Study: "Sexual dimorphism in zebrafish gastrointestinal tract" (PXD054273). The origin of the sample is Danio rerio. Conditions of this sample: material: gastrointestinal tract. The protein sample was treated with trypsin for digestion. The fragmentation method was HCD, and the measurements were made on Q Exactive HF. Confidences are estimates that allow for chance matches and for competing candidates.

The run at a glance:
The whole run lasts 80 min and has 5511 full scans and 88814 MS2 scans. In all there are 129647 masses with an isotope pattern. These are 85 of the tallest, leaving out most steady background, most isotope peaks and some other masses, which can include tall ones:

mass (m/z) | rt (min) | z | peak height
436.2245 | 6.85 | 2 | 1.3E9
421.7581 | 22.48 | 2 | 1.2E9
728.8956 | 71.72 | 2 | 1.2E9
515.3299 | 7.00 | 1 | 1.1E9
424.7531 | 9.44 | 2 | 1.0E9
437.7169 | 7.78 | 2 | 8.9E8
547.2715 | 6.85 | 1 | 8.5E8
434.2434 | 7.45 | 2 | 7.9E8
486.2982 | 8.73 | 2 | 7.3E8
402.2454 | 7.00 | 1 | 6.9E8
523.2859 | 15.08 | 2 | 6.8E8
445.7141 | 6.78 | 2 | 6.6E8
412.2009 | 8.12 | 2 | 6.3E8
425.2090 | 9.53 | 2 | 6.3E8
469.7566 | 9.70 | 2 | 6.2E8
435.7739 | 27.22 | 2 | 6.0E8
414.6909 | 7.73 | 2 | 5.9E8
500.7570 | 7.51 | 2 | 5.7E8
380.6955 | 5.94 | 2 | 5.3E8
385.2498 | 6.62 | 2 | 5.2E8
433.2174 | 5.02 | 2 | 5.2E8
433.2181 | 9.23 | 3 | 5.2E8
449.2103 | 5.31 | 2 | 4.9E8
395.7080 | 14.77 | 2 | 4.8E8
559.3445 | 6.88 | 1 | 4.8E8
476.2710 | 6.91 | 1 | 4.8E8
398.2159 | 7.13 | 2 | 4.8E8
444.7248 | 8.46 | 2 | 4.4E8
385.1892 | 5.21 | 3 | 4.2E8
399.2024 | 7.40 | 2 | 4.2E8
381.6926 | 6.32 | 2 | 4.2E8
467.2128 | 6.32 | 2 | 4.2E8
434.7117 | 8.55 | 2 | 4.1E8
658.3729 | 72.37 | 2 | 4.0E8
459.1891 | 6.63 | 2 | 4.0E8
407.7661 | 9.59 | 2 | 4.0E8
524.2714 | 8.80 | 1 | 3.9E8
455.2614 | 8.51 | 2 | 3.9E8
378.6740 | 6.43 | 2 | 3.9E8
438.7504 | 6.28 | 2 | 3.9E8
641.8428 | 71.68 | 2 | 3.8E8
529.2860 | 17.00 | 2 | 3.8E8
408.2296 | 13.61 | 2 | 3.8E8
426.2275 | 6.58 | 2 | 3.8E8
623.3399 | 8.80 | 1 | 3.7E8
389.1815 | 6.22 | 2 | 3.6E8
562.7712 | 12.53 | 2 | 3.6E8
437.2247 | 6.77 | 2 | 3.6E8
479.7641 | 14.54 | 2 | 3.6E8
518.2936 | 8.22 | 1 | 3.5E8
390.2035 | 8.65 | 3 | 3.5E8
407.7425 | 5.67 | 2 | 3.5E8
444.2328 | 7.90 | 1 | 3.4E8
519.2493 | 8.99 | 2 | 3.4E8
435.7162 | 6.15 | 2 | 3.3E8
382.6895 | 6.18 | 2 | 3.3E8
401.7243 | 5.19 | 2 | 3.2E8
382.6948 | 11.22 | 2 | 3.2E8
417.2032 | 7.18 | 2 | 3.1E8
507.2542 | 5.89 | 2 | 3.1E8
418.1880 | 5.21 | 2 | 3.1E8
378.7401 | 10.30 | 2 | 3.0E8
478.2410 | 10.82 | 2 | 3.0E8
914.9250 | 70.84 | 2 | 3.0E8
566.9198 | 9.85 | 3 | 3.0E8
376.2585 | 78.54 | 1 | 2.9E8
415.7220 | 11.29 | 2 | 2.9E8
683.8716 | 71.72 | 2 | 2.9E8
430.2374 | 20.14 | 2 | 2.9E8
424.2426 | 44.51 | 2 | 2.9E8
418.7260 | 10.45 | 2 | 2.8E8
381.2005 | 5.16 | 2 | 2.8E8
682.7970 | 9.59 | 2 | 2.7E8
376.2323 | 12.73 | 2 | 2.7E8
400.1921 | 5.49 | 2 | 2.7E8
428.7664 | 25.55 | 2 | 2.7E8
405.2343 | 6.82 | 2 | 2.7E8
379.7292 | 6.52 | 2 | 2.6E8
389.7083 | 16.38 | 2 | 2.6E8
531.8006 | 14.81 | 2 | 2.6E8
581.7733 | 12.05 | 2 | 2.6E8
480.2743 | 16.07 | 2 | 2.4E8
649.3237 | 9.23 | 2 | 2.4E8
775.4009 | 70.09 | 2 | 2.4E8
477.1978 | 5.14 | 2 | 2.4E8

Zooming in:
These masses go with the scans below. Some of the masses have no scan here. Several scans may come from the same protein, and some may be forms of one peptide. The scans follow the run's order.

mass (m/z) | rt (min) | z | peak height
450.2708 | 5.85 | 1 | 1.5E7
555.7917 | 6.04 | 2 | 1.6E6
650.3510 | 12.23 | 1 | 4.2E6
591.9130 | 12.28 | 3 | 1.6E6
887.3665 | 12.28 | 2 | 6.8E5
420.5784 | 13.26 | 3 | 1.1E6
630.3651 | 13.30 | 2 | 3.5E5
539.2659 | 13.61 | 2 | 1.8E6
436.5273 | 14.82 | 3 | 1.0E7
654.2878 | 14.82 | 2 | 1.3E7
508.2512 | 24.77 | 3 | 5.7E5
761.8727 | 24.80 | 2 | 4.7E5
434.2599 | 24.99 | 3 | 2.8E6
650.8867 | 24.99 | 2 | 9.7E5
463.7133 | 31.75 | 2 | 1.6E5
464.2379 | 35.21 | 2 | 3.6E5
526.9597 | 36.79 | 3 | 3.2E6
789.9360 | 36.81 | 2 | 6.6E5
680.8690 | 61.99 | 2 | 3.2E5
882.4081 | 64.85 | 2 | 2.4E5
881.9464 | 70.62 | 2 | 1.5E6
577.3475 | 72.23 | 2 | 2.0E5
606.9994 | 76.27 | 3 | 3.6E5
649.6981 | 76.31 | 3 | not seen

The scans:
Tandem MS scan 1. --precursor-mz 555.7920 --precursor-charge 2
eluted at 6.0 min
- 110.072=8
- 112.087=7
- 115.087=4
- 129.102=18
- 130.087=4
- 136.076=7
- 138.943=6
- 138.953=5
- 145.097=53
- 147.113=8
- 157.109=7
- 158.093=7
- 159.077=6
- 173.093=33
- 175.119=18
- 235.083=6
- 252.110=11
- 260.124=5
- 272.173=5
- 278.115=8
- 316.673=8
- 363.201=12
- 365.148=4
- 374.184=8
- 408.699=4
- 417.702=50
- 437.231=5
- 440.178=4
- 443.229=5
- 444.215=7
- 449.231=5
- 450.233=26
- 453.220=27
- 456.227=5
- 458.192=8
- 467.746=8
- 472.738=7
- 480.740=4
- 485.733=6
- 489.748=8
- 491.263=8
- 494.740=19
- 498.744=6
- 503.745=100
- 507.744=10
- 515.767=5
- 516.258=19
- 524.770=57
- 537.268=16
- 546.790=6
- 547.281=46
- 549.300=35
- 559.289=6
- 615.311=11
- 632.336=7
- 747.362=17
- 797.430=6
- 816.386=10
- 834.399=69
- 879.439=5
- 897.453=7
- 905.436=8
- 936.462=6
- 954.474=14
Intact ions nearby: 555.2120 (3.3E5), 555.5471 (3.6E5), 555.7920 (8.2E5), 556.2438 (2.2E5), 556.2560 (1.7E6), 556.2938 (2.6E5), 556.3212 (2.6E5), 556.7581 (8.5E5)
Matched peaks:
- 175.12: y1
- 897.45: y8
- 449.23: y8++
- 954.47: y9
- 615.31: b6
- 936.46: b9
- 157.11: y1-H2O
- 158.09: y1-NH3
- 879.44: y8-H2O
- 546.79: parent-H2O++
- 547.28: parent-NH3++
- 110.07: immonium H
- 112.09: immonium R-NH3
Shortlist:
* RGESGKSPHR (confidence 0.55)

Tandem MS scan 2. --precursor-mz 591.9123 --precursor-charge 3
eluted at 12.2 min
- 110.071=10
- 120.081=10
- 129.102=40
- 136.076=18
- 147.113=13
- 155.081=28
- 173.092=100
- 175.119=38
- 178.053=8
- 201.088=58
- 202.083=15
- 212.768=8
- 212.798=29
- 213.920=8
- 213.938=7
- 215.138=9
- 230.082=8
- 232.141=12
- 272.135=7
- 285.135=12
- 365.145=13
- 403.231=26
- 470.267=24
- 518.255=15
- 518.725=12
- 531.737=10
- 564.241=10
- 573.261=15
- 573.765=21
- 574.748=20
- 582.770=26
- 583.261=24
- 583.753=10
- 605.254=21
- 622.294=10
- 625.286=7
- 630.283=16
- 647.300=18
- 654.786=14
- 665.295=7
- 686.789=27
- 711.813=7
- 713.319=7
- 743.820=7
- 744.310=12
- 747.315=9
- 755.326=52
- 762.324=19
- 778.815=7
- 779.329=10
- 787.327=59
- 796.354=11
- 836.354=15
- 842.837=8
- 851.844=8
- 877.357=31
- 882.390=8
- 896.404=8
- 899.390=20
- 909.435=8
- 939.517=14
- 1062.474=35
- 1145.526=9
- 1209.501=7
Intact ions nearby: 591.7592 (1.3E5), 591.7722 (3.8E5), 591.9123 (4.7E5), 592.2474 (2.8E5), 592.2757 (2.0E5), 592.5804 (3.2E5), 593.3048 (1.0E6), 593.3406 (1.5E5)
Matched peaks:
- 175.12: y1
- 403.23: y3
- 518.26: y4
- 647.30: y5
- 762.32: y6
- 877.36: y7
- 1062.47: y9
- 531.74: y9++
- 1209.50: y10
- 605.25: y10++
- 686.79: y11++
- 743.82: y12++
- 787.33: y13++
- 851.84: y14++
- 201.09: b2
- 272.14: y2-H2O
- 630.28: y5-NH3
- 744.31: y6-H2O
- 573.26: y10-CH4SO++
- 654.79: y11-CH4SO++
- 711.81: y12-CH4SO++
- 755.33: y13-CH4SO++
- 778.82: y13-NH3++
- 842.84: y14-H2O++
- 173.09: a2
- 202.08: internal-SN
- 365.15: internal-SNY
- 136.08: immonium Y
- 573.77: y10-CH4SO++ iso1
Shortlist:
* AESNYM(ox)GKDDEDLDR (confidence 0.99)

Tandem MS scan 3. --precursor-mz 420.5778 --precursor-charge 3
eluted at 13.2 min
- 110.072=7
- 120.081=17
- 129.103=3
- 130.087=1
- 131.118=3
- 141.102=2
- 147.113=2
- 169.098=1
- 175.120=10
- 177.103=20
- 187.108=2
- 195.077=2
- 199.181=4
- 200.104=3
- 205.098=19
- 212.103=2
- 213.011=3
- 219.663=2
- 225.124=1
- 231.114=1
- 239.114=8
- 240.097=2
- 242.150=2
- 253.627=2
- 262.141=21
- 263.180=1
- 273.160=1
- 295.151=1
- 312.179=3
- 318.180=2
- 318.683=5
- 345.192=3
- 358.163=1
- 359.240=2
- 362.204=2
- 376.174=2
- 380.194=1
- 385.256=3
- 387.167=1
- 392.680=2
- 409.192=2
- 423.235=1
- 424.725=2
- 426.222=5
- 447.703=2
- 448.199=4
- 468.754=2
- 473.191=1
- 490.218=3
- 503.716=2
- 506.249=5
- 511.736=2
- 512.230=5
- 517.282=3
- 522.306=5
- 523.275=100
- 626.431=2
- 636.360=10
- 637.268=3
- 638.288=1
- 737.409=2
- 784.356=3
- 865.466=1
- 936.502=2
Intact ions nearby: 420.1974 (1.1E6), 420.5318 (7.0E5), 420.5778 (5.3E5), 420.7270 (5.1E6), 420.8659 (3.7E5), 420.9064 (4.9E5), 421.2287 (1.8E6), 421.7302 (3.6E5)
Matched peaks:
- 175.12: y1
- 385.26: y3
- 737.41: y6
- 865.47: y7
- 936.50: y8
- 468.75: y8++
- 517.28: y9++
- 345.19: y9+++
- 424.73: y7-NH3++
- 199.18: a2
- 110.07: immonium H
Shortlist:
* LIPAQSQHPIR (confidence 0.90)

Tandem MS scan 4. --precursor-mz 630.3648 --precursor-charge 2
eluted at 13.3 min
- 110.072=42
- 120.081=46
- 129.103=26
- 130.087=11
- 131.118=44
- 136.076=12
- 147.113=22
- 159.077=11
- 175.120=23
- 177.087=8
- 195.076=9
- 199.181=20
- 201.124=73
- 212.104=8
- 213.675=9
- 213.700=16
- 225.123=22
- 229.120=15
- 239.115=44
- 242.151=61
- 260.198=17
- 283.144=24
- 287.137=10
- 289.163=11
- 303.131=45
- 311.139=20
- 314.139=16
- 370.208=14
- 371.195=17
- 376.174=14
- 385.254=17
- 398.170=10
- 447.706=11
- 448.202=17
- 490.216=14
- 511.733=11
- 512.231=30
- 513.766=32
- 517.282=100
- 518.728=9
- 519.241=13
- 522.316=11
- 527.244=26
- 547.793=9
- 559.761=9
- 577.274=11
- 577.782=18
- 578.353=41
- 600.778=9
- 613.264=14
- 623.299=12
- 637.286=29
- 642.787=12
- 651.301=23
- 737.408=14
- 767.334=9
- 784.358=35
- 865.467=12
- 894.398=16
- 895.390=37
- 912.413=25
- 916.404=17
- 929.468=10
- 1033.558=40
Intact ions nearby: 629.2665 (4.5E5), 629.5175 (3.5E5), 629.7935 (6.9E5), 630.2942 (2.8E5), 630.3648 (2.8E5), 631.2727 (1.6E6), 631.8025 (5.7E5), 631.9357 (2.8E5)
The same neutral mass as scan 3, in a different charge state and at about the same time. Recurring here: that scan's y1, y3, y6, y7 and y9++.
Matched peaks:
- 175.12: y1
- 385.25: y3
- 522.32: y4
- 737.41: y6
- 865.47: y7
- 1033.56: y9
- 517.28: y9++
- 199.18: a2
- 110.07: immonium H
Shortlist:
* LIPAQSQHPIR (confidence 0.99)

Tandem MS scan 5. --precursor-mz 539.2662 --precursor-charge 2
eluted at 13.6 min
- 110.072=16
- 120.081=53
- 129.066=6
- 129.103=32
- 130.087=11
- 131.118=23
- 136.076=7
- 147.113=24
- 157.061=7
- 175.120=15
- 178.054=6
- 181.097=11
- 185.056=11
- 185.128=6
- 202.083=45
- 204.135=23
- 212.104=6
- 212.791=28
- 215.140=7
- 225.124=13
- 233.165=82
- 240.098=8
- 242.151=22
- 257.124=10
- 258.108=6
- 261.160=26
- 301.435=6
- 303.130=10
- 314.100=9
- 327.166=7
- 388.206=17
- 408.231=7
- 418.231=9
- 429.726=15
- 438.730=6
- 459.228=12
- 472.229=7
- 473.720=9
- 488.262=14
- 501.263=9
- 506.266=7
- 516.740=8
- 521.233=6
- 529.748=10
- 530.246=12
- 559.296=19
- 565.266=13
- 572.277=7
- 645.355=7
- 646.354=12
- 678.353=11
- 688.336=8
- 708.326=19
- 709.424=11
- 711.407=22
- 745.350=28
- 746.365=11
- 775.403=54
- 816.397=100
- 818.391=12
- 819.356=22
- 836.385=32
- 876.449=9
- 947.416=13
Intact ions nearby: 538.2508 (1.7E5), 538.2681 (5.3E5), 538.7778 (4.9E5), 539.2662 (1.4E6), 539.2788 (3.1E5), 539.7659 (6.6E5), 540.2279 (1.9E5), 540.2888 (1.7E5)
Matched peaks:
- 147.11: y1
- 204.14: y2
- 418.23: y4
- 565.27: y5
- 678.35: y6
- 775.40: y7
- 388.21: y7++
- 876.45: y8
- 438.73: y8++
- 202.08: b2
- 303.13: b3
- 129.10: y1-H2O
- 130.09: y1-NH3
- 711.41: y7-CH4SO
- 429.73: y8-H2O++
- 185.06: b2-NH3
- 459.23: internal-TPIM(ox)
- 572.28: internal-PIM(ox)VD
Shortlist:
* SNTPIM(ox)VDGK (confidence 0.99)

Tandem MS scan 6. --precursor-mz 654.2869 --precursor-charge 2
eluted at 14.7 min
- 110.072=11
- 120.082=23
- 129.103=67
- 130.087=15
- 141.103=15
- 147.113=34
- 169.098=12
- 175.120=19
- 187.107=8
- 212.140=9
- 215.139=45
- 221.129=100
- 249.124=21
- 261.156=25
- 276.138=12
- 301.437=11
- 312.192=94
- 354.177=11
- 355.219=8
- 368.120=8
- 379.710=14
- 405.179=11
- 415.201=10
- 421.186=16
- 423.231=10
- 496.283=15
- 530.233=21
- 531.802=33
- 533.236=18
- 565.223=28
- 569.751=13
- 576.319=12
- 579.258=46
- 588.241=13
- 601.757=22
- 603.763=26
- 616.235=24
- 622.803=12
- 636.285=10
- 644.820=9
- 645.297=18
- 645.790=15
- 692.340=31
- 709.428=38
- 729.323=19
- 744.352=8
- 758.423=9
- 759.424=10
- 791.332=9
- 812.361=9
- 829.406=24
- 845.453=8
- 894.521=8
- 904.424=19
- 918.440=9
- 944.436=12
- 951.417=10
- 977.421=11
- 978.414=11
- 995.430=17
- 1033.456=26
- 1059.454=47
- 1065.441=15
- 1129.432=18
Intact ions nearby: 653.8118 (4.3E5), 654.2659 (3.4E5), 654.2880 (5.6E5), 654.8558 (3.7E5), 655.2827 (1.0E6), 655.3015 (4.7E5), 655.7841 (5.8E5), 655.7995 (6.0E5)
Matched peaks:
- 147.11: y1
- 261.16: y2
- 421.19: y3
- 579.26: y5
- 692.34: y6
- 829.41: y7
- 415.20: y7++
- 944.44: y8
- 1059.45: y9
- 530.23: y9++
- 603.76: y10++
- 249.12: b2
- 616.24: b5
- 729.32: b6
- 129.10: y1-H2O
- 130.09: y1-NH3
- 812.36: y7-NH3
- 221.13: a2
- 588.24: a5
- 368.12: internal-DDH
- 110.07: immonium H
- 120.08: immonium F
Shortlist:
* TFDDHLGTC(cam)NK (confidence 0.99)

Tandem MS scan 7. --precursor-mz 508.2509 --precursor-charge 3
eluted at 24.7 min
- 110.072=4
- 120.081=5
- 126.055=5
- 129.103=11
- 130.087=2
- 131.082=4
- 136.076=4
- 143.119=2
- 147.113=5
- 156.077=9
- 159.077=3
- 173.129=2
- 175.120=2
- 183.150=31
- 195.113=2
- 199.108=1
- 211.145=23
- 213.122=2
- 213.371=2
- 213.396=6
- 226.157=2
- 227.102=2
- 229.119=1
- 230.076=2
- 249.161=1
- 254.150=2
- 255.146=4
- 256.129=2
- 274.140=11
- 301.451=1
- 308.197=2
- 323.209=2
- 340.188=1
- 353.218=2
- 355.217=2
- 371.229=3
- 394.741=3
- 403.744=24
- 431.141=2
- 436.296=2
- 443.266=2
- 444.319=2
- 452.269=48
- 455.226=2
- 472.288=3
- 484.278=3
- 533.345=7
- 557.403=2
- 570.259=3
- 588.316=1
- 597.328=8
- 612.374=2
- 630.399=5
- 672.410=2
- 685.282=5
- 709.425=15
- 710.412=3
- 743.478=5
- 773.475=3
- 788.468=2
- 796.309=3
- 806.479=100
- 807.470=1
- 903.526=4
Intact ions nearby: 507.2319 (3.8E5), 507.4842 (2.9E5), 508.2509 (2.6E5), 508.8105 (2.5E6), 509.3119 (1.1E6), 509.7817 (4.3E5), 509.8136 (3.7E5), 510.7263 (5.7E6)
Matched peaks:
- 156.08: y1
- 255.15: y2
- 455.23: y4
- 570.26: y5
- 685.28: y6
- 371.23: b3
- 597.33: b5
- 710.41: b6
- 796.31: y7-NH3
- 353.22: b3-H2O
- 110.07: immonium H
Shortlist:
* KIEPELQDDAEVH (confidence 0.90)

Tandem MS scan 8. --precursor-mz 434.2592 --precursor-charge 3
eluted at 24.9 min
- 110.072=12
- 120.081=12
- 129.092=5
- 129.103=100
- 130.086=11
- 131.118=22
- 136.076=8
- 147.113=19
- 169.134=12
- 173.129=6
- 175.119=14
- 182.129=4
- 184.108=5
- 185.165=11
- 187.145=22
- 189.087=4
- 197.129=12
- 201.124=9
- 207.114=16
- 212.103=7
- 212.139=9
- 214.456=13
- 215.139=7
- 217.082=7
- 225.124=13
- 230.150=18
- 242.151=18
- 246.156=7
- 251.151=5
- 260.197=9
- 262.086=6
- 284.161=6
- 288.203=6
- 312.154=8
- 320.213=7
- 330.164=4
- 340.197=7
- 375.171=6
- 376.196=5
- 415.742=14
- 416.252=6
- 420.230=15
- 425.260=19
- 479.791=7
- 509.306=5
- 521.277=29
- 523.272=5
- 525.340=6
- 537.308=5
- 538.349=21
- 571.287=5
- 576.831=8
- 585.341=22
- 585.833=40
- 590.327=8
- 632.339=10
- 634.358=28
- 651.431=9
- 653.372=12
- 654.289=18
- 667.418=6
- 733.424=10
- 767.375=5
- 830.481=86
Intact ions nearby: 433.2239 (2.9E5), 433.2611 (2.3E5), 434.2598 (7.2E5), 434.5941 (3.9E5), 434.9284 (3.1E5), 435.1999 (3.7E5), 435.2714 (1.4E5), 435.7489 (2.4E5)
Matched peaks:
- 147.11: y1
- 260.20: y2
- 420.23: y3
- 521.28: y4
- 634.36: y5
- 733.42: y6
- 830.48: y7
- 415.74: y7++
- 479.79: y8++
- 242.15: b2
- 667.42: b6
- 129.10: y1-H2O
- 130.09: y1-NH3
- 585.34: y10-H2O++
- 585.83: y10-NH3++
- 225.12: b2-NH3
- 375.17: internal-ITC(cam)
- 571.29: internal-PVITC(cam)
Shortlist:
* LQTKPVITC(cam)LK (confidence 0.99)

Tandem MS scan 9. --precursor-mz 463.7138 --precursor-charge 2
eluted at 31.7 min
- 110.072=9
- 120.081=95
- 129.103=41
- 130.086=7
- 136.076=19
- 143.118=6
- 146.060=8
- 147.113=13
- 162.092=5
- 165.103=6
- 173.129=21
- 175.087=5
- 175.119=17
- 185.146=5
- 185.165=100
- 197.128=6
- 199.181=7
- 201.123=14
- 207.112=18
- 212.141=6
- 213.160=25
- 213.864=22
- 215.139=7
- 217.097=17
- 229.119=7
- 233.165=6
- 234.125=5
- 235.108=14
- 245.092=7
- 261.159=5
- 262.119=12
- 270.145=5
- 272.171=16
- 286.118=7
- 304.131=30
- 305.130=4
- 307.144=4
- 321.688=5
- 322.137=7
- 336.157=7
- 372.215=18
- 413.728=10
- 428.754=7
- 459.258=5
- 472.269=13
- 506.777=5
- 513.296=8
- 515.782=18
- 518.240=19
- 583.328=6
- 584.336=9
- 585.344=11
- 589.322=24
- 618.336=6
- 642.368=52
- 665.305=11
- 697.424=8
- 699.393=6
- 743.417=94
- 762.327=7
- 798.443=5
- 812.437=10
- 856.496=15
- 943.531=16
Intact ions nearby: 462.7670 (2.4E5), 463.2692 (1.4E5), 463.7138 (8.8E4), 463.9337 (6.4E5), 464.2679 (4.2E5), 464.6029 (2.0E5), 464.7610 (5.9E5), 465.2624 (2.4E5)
Matched peaks:
- 147.11: y1
- 307.14: y2
- 518.24: y4
- 665.31: y5
- 262.12: b2
- 129.10: y1-H2O
- 130.09: y1-NH3
- 762.33: y6-NH3
- 245.09: b2-NH3
- 234.13: a2
- 120.08: immonium F
Shortlist:
* FNFPNC(cam)K (confidence 0.70)

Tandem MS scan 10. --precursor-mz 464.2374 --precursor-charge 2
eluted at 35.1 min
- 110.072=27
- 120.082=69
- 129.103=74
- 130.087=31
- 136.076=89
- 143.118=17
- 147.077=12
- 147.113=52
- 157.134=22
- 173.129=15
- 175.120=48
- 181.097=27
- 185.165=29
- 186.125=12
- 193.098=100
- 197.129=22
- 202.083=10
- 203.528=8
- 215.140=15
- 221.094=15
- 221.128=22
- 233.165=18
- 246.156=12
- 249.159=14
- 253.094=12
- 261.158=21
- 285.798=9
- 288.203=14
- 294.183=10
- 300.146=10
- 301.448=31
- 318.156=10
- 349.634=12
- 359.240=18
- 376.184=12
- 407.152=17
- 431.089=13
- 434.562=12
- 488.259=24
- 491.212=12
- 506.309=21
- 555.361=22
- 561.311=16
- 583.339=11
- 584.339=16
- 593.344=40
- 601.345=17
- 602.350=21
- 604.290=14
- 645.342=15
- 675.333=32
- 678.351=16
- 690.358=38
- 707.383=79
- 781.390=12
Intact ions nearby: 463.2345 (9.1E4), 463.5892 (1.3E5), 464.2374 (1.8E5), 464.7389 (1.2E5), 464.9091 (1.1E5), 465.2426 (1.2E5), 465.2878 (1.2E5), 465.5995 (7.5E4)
Matched peaks:
- 175.12: y1
- 246.16: y2
- 359.24: y3
- 506.31: y4
- 593.34: y5
- 707.38: y6
- 221.09: b2
- 690.36: y6-NH3
- 193.10: a2
- 120.08: immonium F
- 136.08: immonium Y
Shortlist:
* GYNSFLAR (confidence 0.99)

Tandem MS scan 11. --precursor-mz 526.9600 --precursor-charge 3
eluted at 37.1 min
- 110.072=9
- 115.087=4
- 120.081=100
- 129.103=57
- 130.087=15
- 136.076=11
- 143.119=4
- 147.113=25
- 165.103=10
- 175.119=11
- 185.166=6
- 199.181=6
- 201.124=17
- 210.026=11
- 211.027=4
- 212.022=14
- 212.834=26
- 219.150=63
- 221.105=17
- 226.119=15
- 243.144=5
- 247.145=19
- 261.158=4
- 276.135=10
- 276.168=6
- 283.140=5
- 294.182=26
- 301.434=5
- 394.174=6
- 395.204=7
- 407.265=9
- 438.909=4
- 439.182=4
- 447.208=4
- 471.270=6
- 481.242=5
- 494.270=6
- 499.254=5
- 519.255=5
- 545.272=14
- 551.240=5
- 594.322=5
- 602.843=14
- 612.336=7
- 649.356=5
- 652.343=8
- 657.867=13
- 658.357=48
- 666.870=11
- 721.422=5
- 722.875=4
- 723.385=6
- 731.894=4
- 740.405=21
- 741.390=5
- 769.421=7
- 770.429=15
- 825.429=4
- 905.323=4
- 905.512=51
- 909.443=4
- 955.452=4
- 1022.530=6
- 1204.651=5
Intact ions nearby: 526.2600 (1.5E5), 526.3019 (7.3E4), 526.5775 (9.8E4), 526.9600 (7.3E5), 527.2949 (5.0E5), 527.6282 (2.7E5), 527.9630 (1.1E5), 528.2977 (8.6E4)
Matched peaks:
- 147.11: y1
- 294.18: y2
- 407.27: y3
- 721.42: y6
- 905.51: y8
- 602.84: y11++
- 666.87: y12++
- 740.41: y13++
- 247.15: b2
- 129.10: y1-H2O
- 130.09: y1-NH3
- 594.32: y11-NH3++
- 657.87: y12-H2O++
- 658.36: y12-NH3++
- 731.89: y13-NH3++
- 219.15: a2
- 201.12: internal-SI
- 243.14: internal-NK
- 276.14: internal-FQ
- 499.25: internal-PSNSI
- 612.34: internal-PSNSII
- 120.08: immonium F
Shortlist:
* VFQGNKPSNSIIFK (confidence 0.99)

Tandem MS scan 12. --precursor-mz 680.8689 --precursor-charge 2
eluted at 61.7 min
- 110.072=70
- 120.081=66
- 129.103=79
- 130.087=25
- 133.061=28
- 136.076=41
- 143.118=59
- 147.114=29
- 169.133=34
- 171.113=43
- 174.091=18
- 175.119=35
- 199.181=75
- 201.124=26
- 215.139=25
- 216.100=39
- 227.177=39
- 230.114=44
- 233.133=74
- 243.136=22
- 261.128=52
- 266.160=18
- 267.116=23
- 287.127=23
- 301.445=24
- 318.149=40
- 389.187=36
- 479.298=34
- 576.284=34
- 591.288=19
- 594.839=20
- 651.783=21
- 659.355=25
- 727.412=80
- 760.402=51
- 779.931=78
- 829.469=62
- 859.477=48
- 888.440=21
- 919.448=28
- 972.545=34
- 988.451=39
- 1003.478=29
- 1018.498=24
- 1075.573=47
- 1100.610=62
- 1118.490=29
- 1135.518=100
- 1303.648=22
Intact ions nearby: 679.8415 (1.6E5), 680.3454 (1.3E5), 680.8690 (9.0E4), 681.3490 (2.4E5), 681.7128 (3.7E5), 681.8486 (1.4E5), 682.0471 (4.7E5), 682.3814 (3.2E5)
Matched peaks:
- 147.11: y1
- 576.28: y4
- 760.40: y6
- 859.48: y7
- 972.55: y8
- 1100.61: y10
- 261.13: b2
- 318.15: b3
- 389.19: b4
- 129.10: y1-H2O
- 130.09: y1-NH3
- 233.13: a2
- 110.07: immonium H
- 136.08: immonium Y
Shortlist:
* M(ox)LGALVALYEHK (confidence 0.99)

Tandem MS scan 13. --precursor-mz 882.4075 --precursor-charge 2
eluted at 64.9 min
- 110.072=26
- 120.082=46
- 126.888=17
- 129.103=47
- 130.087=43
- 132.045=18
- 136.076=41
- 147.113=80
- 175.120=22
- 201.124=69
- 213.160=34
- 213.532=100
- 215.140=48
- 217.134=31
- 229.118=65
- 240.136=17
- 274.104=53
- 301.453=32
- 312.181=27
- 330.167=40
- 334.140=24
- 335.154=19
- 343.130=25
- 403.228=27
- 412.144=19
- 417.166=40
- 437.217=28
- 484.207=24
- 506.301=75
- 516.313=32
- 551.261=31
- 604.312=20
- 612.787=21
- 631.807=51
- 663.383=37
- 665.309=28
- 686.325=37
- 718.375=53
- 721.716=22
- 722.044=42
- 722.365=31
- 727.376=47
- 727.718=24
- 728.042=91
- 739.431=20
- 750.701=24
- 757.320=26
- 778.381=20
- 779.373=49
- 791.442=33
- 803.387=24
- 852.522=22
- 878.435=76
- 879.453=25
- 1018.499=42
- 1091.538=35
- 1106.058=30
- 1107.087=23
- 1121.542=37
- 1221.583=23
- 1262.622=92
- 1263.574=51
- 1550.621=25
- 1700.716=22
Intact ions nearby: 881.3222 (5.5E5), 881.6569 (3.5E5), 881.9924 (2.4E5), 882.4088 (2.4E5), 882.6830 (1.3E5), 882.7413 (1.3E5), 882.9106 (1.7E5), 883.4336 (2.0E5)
Matched peaks:
- 147.11: y1
- 506.30: y4
- 718.38: y6
- 1018.50: y9
- 1262.62: y11
- 631.81: y11++
- 229.12: b2
- 330.17: b3
- 129.10: y1-H2O
- 130.09: y1-NH3
- 484.21: b5-H2O
- 201.12: a2
- 274.10: internal-TGD
- 120.08: immonium F
- 136.08: immonium Y
Shortlist:
* DLTGDPFGNEPDPYVK (confidence 0.90)

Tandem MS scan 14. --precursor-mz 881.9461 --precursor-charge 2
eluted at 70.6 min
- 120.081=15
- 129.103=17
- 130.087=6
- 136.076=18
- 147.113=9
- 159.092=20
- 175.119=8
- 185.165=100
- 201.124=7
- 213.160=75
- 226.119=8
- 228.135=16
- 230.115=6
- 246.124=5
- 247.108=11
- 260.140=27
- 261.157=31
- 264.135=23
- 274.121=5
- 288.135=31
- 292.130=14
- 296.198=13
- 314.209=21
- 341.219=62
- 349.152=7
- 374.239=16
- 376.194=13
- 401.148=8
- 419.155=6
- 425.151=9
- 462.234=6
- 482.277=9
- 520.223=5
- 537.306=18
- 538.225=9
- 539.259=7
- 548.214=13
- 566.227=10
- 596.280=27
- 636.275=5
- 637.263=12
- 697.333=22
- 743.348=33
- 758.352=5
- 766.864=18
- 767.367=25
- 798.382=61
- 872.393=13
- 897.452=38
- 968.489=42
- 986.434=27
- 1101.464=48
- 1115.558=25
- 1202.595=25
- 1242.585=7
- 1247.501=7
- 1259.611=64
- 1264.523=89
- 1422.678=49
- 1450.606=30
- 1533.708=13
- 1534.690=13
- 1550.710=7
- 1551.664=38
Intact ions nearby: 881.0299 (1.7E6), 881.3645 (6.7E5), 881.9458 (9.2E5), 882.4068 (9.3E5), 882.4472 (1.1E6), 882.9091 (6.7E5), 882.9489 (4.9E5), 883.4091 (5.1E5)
Matched peaks:
- 147.11: y1
- 261.16: y2
- 374.24: y3
- 537.31: y4
- 697.33: y5
- 798.38: y6
- 897.45: y7
- 968.49: y8
- 1115.56: y9
- 1202.60: y10
- 1259.61: y11
- 1422.68: y12
- 213.16: b2
- 341.22: b3
- 129.10: y1-H2O
- 130.09: y1-NH3
- 1242.59: y11-NH3
- 1533.71: y13-NH3
- 766.86: y13-H2O++
- 185.17: a2
- 201.12: internal-VT
- 228.14: internal-VQ
- 264.14: internal-QY-CO
- 292.13: internal-QY
- 349.15: internal-QYG
- 425.15: internal-TC(cam)Y
- 120.08: immonium F
- 136.08: immonium Y
- 767.37: y13-H2O++ iso1
Shortlist:
* LVQYGSFAVTC(cam)YLNK (confidence 0.99)
Apparently also in the isolation window: LVTWYDNEFGYSNR [z=2] - y1 175.12, b3 314.21, y3 376.19, y4 539.26, y5 596.28, y6 743.35, y7 872.39, y8 986.43, y9 1101.46, y10 1264.52, y11 1450.61

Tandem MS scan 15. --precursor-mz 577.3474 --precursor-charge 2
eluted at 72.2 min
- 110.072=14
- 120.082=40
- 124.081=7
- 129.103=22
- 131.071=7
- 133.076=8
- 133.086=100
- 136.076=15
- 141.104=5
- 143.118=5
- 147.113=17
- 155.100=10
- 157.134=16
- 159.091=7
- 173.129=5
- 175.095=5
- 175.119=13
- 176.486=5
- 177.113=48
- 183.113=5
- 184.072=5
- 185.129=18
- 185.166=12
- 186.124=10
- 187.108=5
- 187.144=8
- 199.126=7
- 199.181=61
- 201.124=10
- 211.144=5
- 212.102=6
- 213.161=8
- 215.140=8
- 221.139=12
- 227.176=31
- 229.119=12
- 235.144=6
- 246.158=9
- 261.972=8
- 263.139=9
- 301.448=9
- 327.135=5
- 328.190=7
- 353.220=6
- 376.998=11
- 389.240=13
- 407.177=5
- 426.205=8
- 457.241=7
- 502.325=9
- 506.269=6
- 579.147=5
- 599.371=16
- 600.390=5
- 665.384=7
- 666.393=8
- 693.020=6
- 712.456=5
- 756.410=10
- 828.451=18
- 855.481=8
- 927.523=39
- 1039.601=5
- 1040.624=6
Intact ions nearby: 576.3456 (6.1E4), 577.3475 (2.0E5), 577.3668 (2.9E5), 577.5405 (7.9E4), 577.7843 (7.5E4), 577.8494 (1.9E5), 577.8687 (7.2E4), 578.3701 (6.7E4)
Matched peaks:
- 147.11: y1
- 389.24: y3
- 502.33: y4
- 665.38: y5
- 828.45: y6
- 927.52: y7
- 227.18: b2
- 129.10: y1-H2O
- 199.18: a2
- 426.21: internal-VYY
- 136.08: immonium Y
Shortlist:
* LIVYYLLEK (confidence 0.99)

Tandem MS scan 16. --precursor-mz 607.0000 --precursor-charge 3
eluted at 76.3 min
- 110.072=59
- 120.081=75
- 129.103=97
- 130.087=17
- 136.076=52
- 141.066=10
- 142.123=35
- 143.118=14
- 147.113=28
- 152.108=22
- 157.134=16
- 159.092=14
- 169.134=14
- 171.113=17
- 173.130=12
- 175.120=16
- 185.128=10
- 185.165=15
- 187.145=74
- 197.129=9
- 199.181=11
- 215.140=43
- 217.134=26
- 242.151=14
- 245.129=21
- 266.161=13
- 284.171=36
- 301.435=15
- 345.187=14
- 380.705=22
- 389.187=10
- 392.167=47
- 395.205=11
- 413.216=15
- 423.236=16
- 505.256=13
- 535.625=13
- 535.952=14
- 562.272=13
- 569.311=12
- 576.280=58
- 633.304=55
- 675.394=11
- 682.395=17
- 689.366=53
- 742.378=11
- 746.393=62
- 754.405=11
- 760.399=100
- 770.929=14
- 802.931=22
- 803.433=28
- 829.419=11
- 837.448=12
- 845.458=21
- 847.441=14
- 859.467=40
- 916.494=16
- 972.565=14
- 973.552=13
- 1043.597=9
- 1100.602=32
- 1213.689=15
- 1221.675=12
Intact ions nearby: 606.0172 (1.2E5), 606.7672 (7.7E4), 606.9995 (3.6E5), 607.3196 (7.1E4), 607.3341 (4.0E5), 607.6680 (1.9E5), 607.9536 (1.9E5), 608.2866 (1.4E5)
Compared with scan 12, the neutral mass is about 458.25 Da heavier. The peaks in common include scan 12's y1, y4, y6, y7, y8 and y10. Shifted by that mass: that scan's b4 to 847.44 (b8 here).
Matched peaks:
- 147.11: y1
- 284.17: y2
- 413.22: y3
- 576.28: y4
- 689.37: y5
- 345.19: y5++
- 760.40: y6
- 380.71: y6++
- 859.47: y7
- 972.57: y8
- 1043.60: y9
- 1100.60: y10
- 1213.69: y11
- 754.41: y13++
- 802.93: y14++
- 535.63: y14+++
- 215.14: b2
- 847.44: b8
- 129.10: y1-H2O
- 130.09: y1-NH3
- 266.16: y2-H2O
- 395.21: y3-H2O
- 742.38: y6-H2O
- 770.93: y14-CH4SO++
- 197.13: b2-H2O
- 829.42: b8-H2O
- 187.15: a2
- 143.12: internal-LG-CO
- 157.13: internal-AL-CO
- 171.11: internal-LG
- 185.13: internal-AL
- 217.13: internal-PF-CO
- 242.15: internal-LGA
- 245.13: internal-PF
- 389.19: internal-M(ox)LGA
- 392.17: internal-PFM(ox)
- 562.27: internal-PFM(ox)LG
- 633.30: internal-PFM(ox)LGA
- 110.07: immonium H
- 120.08: immonium F
- 136.08: immonium Y
- 803.43: y14++ iso1
Shortlist:
* LTPFM(ox)LGALVALYEHK (confidence 0.99)

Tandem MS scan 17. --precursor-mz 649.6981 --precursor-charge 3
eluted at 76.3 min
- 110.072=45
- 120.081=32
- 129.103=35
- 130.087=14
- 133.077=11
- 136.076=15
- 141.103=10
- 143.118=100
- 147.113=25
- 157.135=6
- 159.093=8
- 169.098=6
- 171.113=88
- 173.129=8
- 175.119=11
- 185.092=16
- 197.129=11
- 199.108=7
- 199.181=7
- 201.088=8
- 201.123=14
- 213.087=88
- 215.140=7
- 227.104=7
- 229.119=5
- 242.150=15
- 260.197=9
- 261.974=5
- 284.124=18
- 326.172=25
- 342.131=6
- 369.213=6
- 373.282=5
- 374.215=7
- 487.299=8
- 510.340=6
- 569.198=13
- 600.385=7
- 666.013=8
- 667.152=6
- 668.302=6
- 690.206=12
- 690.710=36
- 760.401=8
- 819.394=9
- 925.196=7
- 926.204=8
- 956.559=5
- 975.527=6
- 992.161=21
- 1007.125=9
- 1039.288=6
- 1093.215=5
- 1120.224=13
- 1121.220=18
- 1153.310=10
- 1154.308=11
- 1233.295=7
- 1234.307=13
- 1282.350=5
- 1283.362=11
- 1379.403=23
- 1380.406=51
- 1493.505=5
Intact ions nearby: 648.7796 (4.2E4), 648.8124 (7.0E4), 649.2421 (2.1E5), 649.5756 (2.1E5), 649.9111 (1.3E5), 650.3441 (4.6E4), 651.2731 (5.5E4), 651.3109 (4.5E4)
Against scan 16, this peptide measures about 128.09 Da heavier. The peaks in common include that scan's y1 and y6. Shifted by that mass: that scan's b8 to 975.53 (b9 here).
Matched peaks:
- 147.11: y1
- 760.40: y6
- 975.53: b9
- 129.10: y1-H2O
- 130.09: y1-NH3
- 110.07: immonium H
- 120.08: immonium F
- 136.08: immonium Y
Shortlist:
* KLTPFM(ox)LGALVALYEHK (confidence 0.60)
* LYLLIRGSC(cam)LSC(cam)HILK selected as M+1 (confidence 0.15)
More than one peptide fits the precursor and some of the fragments.

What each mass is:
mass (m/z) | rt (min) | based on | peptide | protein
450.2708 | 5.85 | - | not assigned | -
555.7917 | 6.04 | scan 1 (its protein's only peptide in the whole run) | RGESGKSPHR (uncertain) | grxcr2, if the peptide is right (rests on one peptide)
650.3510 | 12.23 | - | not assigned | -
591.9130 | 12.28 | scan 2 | AESNYM(ox)GKDDEDLDR | tspan6
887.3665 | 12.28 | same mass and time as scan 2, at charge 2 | AESNYM(ox)GKDDEDLDR | tspan6
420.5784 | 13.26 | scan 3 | LIPAQSQHPIR | gpia
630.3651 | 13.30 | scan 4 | LIPAQSQHPIR | gpia
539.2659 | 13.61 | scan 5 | SNTPIM(ox)VDGK | a variant or close relative of gpia
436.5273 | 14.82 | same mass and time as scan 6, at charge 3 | TFDDHLGTC(cam)NK | si:ch211-240l19.8
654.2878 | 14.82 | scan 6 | TFDDHLGTC(cam)NK | si:ch211-240l19.8
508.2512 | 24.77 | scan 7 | KIEPELQDDAEVH | gpia
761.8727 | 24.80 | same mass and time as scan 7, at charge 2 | KIEPELQDDAEVH | gpia
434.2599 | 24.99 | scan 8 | LQTKPVITC(cam)LK | tspan6
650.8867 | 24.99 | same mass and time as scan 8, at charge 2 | LQTKPVITC(cam)LK | tspan6
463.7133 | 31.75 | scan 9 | FNFPNC(cam)K (uncertain) | si:ch211-240l19.8, if the peptide is right
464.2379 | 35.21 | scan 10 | GYNSFLAR | slc22a7b.3
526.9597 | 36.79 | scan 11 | VFQGNKPSNSIIFK | gpia
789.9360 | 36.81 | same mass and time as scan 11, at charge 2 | VFQGNKPSNSIIFK | gpia
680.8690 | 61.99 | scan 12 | M(ox)LGALVALYEHK | a variant or close relative of gpia
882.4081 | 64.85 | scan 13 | DLTGDPFGNEPDPYVK | si:ch211-240l19.8
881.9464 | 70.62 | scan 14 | LVQYGSFAVTC(cam)YLNK | si:ch211-240l19.8
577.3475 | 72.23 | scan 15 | LIVYYLLEK | slc22a7b.3
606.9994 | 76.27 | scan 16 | LTPFM(ox)LGALVALYEHK | a variant or close relative of gpia
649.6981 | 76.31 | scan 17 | KLTPFM(ox)LGALVALYEHK (uncertain) | a variant or close relative of gpia, if the peptide is right

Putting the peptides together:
- Scans 2 and 8: 2 peptides of Tetraspanin (tspan6, Q7SXT2). These scans cover residues 8-18 and 129-143 of its 251 residues.
- Scans 3, 4, 5, 7, 11, 12 and 16: 6 peptides of Glucose-6-phosphate isomerase (gpia, A0A8M1PDD1) or of its close relatives. Scan 17 may belong here too.
- Scans 6, 13 and 14: 3 peptides of Novel protein (si:ch211-240l19.8, Q5RI57). These scans cover residues 37-52 and 99-124 of its 134 residues. Scan 9 may belong here too.
- Scans 10 and 15: 2 peptides of Solute carrier family 22 member 6 (slc22a7b.3, F1QS93). These scans cover residues 384-392 and 460-467 of its 546 residues.